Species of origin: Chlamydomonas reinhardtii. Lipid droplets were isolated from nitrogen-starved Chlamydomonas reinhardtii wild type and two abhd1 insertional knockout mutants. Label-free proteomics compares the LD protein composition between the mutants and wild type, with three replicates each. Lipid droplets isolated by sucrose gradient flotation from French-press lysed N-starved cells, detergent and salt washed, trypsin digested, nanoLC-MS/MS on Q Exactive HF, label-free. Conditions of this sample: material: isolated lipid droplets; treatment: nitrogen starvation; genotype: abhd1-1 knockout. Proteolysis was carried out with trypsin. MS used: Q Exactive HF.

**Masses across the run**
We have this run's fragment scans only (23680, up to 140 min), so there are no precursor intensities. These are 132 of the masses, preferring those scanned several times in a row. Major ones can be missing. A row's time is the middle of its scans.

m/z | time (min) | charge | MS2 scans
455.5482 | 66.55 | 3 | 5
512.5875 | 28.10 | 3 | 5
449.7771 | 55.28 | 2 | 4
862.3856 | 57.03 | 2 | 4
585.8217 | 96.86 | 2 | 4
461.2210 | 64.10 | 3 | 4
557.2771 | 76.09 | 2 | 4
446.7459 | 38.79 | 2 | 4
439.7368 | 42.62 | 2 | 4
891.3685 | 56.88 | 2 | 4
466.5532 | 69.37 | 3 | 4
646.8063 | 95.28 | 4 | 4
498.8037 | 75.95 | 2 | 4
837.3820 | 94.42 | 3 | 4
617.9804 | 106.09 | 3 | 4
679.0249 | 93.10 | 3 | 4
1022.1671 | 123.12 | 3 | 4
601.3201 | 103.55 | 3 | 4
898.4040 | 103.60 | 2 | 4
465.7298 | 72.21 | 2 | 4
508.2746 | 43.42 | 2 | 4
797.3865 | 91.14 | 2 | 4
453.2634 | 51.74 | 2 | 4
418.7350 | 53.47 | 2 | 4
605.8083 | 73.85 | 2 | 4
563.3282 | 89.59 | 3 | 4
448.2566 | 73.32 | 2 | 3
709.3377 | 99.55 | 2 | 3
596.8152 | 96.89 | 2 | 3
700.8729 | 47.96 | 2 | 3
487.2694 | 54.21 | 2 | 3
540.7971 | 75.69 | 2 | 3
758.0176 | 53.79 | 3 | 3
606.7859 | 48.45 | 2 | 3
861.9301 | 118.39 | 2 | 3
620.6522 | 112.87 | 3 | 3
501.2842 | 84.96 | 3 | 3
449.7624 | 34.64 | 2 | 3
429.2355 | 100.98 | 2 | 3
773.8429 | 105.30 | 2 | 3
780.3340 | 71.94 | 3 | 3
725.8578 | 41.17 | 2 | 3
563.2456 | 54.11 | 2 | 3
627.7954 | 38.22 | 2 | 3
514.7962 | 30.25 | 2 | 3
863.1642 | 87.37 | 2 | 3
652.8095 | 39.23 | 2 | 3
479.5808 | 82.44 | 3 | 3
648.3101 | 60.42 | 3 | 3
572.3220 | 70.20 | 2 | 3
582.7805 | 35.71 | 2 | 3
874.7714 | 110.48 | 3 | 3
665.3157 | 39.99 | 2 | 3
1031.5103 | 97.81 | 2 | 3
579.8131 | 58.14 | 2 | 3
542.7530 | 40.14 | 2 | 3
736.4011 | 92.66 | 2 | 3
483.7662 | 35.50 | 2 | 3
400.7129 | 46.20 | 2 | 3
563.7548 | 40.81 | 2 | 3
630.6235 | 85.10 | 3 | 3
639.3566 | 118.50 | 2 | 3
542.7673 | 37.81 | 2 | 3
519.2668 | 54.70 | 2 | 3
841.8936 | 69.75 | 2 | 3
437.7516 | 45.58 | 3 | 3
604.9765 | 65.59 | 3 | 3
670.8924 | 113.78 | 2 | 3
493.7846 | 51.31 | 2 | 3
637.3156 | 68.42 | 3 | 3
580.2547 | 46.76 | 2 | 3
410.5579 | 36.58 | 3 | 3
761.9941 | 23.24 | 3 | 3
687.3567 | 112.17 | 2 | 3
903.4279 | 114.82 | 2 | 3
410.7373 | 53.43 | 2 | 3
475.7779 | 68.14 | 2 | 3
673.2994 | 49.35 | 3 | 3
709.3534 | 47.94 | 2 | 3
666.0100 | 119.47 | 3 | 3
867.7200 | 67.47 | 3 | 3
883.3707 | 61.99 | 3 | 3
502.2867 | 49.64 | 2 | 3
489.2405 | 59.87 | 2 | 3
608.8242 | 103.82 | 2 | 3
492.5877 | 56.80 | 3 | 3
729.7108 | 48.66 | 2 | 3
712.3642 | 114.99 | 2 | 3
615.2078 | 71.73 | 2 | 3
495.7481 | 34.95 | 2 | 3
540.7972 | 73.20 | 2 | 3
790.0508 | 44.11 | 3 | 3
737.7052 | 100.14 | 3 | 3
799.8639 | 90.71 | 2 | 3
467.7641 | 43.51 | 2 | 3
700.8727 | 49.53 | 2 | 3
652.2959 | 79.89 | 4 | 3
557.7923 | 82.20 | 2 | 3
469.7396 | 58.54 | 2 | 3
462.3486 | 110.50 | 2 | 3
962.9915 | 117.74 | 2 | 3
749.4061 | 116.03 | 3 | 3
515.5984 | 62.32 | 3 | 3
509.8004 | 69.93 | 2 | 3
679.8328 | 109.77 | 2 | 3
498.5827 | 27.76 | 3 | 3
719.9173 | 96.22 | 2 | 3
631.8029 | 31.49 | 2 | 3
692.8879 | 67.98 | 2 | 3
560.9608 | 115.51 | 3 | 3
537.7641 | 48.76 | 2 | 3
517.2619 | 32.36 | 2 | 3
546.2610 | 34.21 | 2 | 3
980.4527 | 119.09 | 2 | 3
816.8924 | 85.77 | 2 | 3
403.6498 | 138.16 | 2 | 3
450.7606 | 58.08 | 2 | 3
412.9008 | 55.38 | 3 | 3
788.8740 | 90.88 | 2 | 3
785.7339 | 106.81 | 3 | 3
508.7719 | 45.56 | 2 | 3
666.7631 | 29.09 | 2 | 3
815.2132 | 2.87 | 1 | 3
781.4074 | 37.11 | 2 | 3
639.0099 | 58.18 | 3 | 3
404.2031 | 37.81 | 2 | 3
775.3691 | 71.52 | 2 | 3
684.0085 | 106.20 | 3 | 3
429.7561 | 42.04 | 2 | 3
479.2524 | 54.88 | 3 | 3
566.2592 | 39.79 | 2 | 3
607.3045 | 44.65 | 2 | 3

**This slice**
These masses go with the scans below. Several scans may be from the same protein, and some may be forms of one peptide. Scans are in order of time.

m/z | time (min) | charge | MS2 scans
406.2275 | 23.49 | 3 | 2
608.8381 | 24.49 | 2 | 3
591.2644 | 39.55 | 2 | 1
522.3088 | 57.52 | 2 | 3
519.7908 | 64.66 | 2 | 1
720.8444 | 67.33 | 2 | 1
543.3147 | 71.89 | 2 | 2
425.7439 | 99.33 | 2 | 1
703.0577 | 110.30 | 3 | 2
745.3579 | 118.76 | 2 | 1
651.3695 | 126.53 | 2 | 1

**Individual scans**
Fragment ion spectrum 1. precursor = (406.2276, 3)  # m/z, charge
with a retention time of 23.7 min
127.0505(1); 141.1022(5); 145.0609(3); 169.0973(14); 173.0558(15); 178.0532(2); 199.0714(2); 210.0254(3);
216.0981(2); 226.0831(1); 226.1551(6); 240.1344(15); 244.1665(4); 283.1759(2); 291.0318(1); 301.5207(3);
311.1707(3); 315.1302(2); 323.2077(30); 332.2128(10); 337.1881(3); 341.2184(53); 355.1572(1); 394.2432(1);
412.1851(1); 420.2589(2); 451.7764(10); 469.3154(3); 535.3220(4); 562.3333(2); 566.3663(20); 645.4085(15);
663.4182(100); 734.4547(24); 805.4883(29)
Match: DGAAPAAPPKPPK
Est. probability: 99%
From: Phospholipid/glycerol acyltransferase domain-containing protein (CHLRE_05g248150v5, A0A2K3DS05)
Matched peaks:
141.10	internal AP-CO
145.06	a2
169.10	internal AP
173.06	b2
216.10	a3
226.08	b3-H2O
226.16	y2-H2O
240.13	internal AAP
244.17	y2
311.17	internal AAPA
315.13	b4
323.21	y3-H2O
332.21	y6++
337.19	internal PAAP
341.22	y3
394.24	internal APPK
412.19	b5
420.26	internal PPKP
451.78	y9++
469.32	y4
562.33	internal PAAPPK
566.37	y5
663.42	y6
734.45	y7
805.49	y8

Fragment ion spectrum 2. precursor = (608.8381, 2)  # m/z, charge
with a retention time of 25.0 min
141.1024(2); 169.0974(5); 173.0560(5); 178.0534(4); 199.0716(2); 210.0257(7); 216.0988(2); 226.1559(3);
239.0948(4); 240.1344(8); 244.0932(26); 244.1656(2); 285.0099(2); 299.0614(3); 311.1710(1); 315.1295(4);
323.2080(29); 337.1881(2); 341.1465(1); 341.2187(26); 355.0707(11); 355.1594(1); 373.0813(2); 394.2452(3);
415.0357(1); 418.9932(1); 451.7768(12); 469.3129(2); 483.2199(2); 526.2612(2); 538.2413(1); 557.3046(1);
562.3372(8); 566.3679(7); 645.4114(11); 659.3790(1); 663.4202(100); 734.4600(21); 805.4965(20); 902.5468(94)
Same neutral mass as scan 1, at another charge. Shared peaks include scan 1's y2, y3, y4, y5, y6, y7, y8 and y9++.
Match: DGAAPAAPPKPPK
Est. probability: 99%
From: Phospholipid/glycerol acyltransferase domain-containing protein (CHLRE_05g248150v5, A0A2K3DS05)
Matched peaks:
141.10	internal AP-CO
169.10	internal AP
173.06	b2
216.10	a3
226.16	y2-H2O
240.13	internal AAP
244.09	b3
244.17	y2
311.17	internal AAPA
315.13	b4
323.21	y3-H2O
337.19	internal PAAP
341.22	y3
394.25	internal APPK
451.78	y9++
469.31	y4
483.22	b6
562.34	internal PAAPPK
566.37	y5
663.42	y6
734.46	y7
805.50	y8
902.55	y9

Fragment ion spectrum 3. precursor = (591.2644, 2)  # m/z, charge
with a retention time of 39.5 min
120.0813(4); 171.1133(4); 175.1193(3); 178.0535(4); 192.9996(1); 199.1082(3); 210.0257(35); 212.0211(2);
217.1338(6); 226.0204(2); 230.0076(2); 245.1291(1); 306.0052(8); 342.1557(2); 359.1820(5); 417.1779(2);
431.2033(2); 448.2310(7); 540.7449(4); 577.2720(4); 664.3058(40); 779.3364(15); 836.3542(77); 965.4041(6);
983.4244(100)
Match: TPFGDSEAW[+15.9949]R
Est. probability: 75%
From: Phospholipid/glycerol acyltransferase domain-containing protein (CHLRE_05g248150v5, A0A2K3DS05), if the peptide is right
Matched peaks:
120.08	imm F
171.11	a2
175.12	y1
199.11	b2
217.13	internal PF-CO
245.13	internal PF
359.18	y2-H2O
417.18	internal PFGD
431.20	y3-NH3
448.23	y3
540.74	y9++
577.27	y4
664.31	y5
779.34	y6
836.35	y7
965.40	y8-H2O
983.42	y8

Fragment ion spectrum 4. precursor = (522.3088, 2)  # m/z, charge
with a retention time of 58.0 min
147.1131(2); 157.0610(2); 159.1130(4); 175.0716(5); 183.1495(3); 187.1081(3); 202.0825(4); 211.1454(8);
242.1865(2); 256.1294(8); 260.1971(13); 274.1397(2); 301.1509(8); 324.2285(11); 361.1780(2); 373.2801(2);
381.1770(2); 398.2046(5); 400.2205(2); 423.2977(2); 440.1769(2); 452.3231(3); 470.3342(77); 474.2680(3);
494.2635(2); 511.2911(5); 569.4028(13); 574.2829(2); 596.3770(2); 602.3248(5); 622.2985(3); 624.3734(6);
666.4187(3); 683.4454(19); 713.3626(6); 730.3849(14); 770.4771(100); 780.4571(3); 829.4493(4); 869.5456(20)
Match: SSVSNVPILK
Est. probability: 99%
From: Phospholipid/glycerol acyltransferase domain-containing protein (CHLRE_05g248150v5, A0A2K3DS05)
Matched peaks:
147.11	y1
157.06	b2-H2O
159.11	internal SV-CO
175.07	b2
183.15	internal PI-CO
187.11	internal SV
202.08	internal SN
211.15	internal PI
242.19	y2-H2O
256.13	b3-H2O
260.20	y2
274.14	b3
301.15	internal VSN
324.23	internal PIL
373.28	y3
398.20	internal SNVP
400.22	internal VSNV
423.30	internal VPIL
452.32	y4-H2O
470.33	y4
569.40	y5
574.28	b6
666.42	y6-NH3
683.45	y6
770.48	y7
869.55	y8

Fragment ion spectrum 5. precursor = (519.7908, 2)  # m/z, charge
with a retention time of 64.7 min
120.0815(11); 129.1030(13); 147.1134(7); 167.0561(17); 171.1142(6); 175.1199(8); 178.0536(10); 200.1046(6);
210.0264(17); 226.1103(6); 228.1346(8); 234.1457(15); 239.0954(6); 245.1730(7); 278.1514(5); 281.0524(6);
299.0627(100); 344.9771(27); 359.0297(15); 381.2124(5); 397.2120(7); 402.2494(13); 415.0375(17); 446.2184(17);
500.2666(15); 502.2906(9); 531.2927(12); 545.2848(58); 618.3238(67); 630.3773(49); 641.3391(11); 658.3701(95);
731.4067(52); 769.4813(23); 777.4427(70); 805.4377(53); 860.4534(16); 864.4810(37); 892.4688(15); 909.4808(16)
Match: RAW[+31.9898]VLFSK
Est. probability: 85%
From: Phospholipid/glycerol acyltransferase domain-containing protein (CHLRE_05g248150v5, A0A2K3DS05)
Matched peaks:
120.08	imm F
129.10	y1-H2O
147.11	y1
234.15	y2
381.21	y3
446.22	b3
545.28	b4
630.38	a5
641.34	b5-NH3
658.37	b5
777.44	a6
805.44	b6
864.48	a7
892.47	b7

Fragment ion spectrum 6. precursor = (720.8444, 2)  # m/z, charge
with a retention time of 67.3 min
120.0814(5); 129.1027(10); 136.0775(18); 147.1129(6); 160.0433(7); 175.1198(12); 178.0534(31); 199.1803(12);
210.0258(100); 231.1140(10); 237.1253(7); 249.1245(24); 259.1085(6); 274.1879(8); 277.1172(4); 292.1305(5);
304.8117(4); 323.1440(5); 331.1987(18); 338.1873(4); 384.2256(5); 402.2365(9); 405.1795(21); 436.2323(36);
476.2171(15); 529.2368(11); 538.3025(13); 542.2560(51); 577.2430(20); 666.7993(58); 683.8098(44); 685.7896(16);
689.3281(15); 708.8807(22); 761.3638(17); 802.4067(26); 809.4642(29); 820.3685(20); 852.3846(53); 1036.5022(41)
Match: [+42.0106]-AYQAIYFHEEK
Est. probability: 80%
From: Phospholipid/glycerol acyltransferase domain-containing protein (CHLRE_05g248150v5, A0A2K3DS05), if the peptide is right
Matched peaks:
120.08	imm F
129.10	y1-H2O
136.08	imm Y
147.11	y1
249.12	a2
259.11	b2-H2O
277.12	b2
405.18	b3
476.22	b4
542.26	y4
577.24	internal YFHE
689.33	y5
852.38	y6
1036.50	b8

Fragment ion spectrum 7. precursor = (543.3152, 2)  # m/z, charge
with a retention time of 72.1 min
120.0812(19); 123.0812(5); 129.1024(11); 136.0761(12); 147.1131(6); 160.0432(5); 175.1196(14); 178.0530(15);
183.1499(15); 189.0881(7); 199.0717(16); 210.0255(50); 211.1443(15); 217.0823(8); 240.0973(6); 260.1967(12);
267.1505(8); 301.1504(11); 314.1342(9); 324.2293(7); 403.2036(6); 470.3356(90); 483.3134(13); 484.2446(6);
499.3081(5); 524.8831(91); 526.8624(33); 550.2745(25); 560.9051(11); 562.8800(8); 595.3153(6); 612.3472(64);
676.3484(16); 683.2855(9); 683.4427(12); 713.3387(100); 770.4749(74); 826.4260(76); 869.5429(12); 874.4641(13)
Compared with scan 4, this peptide measures about 42.01 Da heavier. Recurring here: that scan's y1, y2, y4, y6, y7 and y8. Shifted by that mass: that scan's b2 to 217.08.
Match: [+42.0106]-SSVSNVPILK
Est. probability: 85%
From: Phospholipid/glycerol acyltransferase domain-containing protein (CHLRE_05g248150v5, A0A2K3DS05)
Matched peaks:
129.10	y1-H2O
147.11	y1
183.15	internal PI-CO
189.09	a2
199.07	b2-H2O
211.14	internal PI
217.08	b2
260.20	y2
301.15	internal VSN
324.23	internal PIL
470.34	y4
683.44	y6
713.34	b7
770.47	y7
826.43	b8
869.54	y8

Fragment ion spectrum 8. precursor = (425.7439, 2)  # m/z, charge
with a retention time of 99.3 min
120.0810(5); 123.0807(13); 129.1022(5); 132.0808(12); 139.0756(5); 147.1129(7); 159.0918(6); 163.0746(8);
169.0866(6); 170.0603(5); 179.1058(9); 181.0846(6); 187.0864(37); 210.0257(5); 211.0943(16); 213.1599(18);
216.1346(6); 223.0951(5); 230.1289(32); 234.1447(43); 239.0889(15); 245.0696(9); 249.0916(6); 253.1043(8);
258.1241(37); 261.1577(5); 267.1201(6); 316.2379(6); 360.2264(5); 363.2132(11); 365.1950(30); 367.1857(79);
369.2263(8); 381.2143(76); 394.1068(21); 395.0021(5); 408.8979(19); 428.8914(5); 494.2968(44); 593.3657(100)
Compared with scan 5, this peptide measures about 188.09 Da lighter. Recurring here: that scan's y1, y2 and y3. Shifted by that mass: scan 5's b3 to 258.12 (b2 here).
Match: AWVLFSK
Est. probability: 99%
From: Phospholipid/glycerol acyltransferase domain-containing protein (CHLRE_05g248150v5, A0A2K3DS05)
Matched peaks:
120.08	imm F
129.10	y1-H2O
147.11	y1
159.09	imm W
213.16	internal VL
216.13	y2-H2O
230.13	a2
234.14	y2
258.12	b2
261.16	internal LF
360.23	internal VLF
381.21	y3
494.30	y4
593.37	y5

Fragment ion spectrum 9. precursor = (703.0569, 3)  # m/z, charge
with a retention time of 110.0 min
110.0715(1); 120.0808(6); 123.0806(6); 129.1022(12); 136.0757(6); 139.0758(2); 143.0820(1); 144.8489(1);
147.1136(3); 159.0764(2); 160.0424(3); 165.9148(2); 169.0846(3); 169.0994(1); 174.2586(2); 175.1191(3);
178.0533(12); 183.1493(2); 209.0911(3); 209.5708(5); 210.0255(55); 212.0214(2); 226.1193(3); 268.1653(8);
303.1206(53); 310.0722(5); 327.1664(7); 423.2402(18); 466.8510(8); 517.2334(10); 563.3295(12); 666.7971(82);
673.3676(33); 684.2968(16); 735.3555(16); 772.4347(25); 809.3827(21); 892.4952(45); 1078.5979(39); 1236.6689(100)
Match: KNPVAYVVTGSVTEVLM[+15.9949]KR
Est. probability: 90%
From: Phospholipid/glycerol acyltransferase domain-containing protein (CHLRE_05g248150v5, A0A2K3DS05)
Matched peaks:
136.08	imm Y
159.08	internal TG
175.12	y1
226.12	b2-NH3
268.17	internal PVA
563.33	y4
673.37	b6
772.43	b7
892.50	y7
1078.60	y9
1236.67	y11

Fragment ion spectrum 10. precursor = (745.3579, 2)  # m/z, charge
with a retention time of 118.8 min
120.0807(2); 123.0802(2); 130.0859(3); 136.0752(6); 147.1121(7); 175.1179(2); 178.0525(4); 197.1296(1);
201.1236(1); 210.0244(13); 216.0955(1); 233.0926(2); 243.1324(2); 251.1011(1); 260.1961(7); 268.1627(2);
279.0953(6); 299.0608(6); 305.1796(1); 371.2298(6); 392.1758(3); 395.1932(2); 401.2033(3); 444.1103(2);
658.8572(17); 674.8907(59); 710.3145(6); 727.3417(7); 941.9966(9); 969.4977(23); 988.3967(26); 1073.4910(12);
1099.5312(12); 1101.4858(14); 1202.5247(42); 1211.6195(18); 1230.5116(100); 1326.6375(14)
Match: YDLENSPFIELK with a sodium ion in place of a proton (+21.982 Da); the site is not settled
Est. probability: 90%
From: Phospholipid/glycerol acyltransferase domain-containing protein (CHLRE_05g248150v5, A0A2K3DS05)
Matched peaks:
120.08	imm F
130.09	y1-NH3
136.08	imm Y
147.11	y1
243.13	internal IE
251.10	a2
260.20	y2
279.10	b2
371.23	y3-H2O
392.18	b3
988.40	b8
1073.49	a9
1101.49	b9
1202.52	a10
1211.62	y10
1230.51	b10
1326.64	y11

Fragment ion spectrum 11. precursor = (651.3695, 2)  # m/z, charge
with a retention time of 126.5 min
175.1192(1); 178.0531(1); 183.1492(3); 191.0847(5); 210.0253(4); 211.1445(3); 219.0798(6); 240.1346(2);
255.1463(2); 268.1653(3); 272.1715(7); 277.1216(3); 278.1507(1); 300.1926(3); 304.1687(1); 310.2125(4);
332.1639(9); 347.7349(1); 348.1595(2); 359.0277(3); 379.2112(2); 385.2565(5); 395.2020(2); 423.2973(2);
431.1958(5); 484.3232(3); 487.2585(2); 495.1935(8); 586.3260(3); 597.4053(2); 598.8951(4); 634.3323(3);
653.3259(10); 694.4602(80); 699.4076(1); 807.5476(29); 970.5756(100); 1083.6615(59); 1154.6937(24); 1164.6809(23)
Match: M[+15.9949]AIM[+31.9898]LPLVIPR
Est. probability: 90%
From: Phospholipid/glycerol acyltransferase domain-containing protein (CHLRE_05g248150v5, A0A2K3DS05)
Matched peaks:
175.12	y1
183.15	internal LP-CO
191.08	a2
211.14	internal LP
219.08	b2
255.15	y2-NH3
268.17	b3-CH4SO
272.17	y2
277.12	internal IM[+31.9898]
304.17	a3
310.21	internal PLV
332.16	b3
347.73	y6++
348.16	internal AIM[+31.9898]
385.26	y3
423.30	internal LPLV
431.20	b4-CH4SO
484.32	y4
487.26	internal IM[+31.9898]LP
495.19	b4
597.41	y5
694.46	y6
807.55	y7
970.58	y8
1083.66	y9
1154.69	y10

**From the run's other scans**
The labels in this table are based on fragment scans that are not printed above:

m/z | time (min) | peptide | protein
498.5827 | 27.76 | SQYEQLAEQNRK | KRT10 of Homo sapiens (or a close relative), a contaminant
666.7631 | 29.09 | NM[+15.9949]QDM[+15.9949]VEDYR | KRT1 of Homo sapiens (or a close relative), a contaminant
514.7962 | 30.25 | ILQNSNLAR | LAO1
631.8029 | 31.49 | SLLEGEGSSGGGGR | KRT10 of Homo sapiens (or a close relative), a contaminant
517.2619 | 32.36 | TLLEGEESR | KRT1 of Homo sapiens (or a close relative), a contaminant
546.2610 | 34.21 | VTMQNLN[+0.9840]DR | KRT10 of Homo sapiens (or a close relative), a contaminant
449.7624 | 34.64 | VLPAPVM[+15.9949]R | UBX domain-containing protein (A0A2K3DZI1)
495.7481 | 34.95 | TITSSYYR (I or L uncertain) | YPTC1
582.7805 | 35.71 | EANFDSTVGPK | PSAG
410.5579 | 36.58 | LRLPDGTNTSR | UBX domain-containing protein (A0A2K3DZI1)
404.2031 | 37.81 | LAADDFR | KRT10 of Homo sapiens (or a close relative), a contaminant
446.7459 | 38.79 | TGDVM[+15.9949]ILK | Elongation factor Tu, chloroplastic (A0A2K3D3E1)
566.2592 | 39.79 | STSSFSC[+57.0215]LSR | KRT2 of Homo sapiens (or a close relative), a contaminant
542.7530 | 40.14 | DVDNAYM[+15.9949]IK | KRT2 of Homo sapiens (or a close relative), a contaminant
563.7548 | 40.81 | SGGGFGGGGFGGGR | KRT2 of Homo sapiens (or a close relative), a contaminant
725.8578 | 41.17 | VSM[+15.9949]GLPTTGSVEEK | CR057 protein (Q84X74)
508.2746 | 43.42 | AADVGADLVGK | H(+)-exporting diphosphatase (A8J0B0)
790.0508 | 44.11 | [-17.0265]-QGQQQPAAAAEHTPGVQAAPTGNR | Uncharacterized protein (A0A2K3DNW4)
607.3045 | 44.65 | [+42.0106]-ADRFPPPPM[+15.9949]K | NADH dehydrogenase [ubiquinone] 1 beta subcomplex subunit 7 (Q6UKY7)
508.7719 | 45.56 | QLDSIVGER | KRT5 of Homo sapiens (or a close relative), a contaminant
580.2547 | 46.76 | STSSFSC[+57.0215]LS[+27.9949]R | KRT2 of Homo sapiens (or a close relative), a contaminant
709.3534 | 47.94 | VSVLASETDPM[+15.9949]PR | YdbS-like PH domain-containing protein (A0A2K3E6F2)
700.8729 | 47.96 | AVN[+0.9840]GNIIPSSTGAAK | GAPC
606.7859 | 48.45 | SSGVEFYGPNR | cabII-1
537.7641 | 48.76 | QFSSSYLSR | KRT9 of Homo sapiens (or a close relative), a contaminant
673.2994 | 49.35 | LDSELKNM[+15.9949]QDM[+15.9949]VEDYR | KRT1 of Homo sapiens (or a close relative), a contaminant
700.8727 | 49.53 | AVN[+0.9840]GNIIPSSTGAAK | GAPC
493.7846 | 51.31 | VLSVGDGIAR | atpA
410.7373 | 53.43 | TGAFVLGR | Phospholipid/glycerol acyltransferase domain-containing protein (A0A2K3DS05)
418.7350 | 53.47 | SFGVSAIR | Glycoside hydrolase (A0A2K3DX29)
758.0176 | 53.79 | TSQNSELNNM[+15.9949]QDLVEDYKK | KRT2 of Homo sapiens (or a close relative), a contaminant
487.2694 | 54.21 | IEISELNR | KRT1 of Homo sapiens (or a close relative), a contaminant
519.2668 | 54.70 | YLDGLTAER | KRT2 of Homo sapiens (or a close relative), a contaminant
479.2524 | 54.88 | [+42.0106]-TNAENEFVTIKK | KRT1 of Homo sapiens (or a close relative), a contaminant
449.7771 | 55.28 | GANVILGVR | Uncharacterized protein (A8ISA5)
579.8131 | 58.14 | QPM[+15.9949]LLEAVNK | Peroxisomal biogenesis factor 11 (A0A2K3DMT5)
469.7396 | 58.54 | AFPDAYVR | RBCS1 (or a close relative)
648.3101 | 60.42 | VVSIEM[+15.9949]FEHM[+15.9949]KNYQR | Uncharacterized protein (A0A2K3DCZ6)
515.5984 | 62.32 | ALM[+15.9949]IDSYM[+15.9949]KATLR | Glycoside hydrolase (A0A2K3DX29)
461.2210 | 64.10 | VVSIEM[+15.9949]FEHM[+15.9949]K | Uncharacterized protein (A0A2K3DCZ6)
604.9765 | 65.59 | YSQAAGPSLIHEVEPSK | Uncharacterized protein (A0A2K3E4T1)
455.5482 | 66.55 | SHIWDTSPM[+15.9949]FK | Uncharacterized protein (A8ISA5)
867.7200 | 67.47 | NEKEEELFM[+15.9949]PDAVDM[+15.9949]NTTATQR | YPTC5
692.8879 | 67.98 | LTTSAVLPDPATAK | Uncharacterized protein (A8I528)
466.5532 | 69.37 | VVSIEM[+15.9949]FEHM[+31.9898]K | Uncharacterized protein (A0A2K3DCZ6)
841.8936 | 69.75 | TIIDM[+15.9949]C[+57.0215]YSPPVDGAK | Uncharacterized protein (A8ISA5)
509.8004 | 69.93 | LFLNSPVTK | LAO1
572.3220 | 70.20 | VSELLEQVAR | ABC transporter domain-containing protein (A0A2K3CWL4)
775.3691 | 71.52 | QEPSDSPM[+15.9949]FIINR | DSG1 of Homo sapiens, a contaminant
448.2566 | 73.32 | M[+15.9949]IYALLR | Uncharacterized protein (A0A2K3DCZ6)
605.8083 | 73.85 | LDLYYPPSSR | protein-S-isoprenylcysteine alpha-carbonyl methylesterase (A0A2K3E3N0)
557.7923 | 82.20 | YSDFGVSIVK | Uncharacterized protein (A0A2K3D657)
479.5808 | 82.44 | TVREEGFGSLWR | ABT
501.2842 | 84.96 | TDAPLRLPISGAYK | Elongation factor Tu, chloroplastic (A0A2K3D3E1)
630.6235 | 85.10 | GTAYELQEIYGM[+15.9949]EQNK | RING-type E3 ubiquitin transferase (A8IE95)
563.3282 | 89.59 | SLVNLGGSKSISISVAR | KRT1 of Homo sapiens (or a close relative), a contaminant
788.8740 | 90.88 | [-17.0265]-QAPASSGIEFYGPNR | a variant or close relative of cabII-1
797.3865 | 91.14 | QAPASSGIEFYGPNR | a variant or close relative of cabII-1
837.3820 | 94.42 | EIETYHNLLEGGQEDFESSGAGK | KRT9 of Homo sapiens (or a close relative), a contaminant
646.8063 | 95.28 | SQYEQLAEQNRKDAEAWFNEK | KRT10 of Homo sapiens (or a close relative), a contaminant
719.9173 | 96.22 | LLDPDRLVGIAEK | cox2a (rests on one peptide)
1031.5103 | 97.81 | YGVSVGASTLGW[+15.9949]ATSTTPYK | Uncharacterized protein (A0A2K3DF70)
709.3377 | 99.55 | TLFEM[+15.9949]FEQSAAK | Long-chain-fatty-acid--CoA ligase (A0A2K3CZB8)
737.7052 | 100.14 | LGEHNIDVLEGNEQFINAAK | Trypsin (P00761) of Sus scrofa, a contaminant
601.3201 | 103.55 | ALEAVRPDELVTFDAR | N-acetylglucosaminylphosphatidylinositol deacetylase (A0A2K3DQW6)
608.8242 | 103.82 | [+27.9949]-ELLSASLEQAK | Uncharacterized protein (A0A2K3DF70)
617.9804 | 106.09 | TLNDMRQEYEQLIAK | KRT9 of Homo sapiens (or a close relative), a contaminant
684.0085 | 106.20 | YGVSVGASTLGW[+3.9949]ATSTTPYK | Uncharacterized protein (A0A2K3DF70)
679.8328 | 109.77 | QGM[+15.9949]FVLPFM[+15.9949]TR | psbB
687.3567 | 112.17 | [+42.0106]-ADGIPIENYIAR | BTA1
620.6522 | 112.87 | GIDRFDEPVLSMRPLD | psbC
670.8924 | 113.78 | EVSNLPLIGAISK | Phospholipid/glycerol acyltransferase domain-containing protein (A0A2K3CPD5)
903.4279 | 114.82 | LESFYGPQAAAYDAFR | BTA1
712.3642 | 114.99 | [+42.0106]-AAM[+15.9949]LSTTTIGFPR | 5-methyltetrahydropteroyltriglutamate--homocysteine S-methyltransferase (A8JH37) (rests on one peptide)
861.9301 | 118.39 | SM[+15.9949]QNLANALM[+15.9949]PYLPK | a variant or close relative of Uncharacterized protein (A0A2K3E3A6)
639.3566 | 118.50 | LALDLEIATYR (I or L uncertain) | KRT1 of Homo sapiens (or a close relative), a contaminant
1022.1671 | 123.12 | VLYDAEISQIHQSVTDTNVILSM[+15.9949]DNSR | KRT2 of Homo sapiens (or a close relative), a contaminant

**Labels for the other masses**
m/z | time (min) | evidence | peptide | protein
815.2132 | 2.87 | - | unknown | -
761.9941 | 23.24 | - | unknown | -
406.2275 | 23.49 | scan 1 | DGAAPAAPPKPPK | Phospholipid/glycerol acyltransferase domain-containing protein (A0A2K3DS05)
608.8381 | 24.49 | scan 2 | DGAAPAAPPKPPK | Phospholipid/glycerol acyltransferase domain-containing protein (A0A2K3DS05)
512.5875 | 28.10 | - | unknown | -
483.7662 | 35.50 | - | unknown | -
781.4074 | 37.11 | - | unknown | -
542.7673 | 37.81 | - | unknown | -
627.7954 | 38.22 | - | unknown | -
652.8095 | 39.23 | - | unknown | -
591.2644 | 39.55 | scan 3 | TPFGDSEAW[+15.9949]R (uncertain) | Phospholipid/glycerol acyltransferase domain-containing protein (A0A2K3DS05), if the peptide is right
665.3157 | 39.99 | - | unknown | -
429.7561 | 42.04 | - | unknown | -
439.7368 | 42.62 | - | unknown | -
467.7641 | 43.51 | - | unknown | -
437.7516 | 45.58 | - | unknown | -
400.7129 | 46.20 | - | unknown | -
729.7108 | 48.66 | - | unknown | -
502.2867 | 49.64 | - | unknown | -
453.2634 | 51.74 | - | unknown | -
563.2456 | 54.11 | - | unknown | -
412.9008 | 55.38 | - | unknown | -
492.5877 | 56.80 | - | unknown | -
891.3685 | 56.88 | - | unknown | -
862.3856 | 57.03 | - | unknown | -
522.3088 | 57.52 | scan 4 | SSVSNVPILK | Phospholipid/glycerol acyltransferase domain-containing protein (A0A2K3DS05)
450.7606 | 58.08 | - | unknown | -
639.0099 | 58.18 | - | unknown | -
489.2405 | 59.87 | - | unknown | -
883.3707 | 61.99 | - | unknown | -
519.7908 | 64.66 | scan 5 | RAW[+31.9898]VLFSK | Phospholipid/glycerol acyltransferase domain-containing protein (A0A2K3DS05)
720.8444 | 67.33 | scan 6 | [+42.0106]-AYQAIYFHEEK (uncertain) | Phospholipid/glycerol acyltransferase domain-containing protein (A0A2K3DS05), if the peptide is right
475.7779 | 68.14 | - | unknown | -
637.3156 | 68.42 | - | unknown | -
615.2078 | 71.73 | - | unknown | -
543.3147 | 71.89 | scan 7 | [+42.0106]-SSVSNVPILK | Phospholipid/glycerol acyltransferase domain-containing protein (A0A2K3DS05)
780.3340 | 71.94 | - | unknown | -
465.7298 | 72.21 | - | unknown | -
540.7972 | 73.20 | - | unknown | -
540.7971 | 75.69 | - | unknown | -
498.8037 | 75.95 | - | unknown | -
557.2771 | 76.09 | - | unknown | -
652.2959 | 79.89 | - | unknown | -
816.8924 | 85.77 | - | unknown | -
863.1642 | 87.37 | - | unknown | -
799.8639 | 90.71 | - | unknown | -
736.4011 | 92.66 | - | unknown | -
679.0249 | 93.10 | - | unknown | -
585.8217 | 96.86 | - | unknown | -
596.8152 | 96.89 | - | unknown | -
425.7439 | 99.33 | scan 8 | AWVLFSK | Phospholipid/glycerol acyltransferase domain-containing protein (A0A2K3DS05)
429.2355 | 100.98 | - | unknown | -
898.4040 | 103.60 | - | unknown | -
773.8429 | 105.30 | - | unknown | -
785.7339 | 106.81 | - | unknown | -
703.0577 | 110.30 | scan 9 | KNPVAYVVTGSVTEVLM[+15.9949]KR | Phospholipid/glycerol acyltransferase domain-containing protein (A0A2K3DS05)
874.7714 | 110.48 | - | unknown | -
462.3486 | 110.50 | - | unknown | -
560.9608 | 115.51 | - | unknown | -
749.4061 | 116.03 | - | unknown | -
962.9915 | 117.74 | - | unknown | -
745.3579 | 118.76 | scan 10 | YDLENSPFIELK with a sodium ion in place of a proton (+21.982 Da); the site is not settled | Phospholipid/glycerol acyltransferase domain-containing protein (A0A2K3DS05)
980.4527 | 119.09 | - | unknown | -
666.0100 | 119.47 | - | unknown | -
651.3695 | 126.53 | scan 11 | M[+15.9949]AIM[+31.9898]LPLVIPR | Phospholipid/glycerol acyltransferase domain-containing protein (A0A2K3DS05)
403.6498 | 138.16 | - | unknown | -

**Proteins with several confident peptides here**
- Scans 1, 2, 4, 5, 7, 8, 9, 10 and 11: 7 peptides of Phospholipid/glycerol acyltransferase domain-containing protein (CHLRE_05g248150v5, A0A2K3DS05). These scans cover residues 18-29, 40-50, 83-90, 147-156 and 175-206 of its 370 residues. Scans 3 and 6 may belong here too.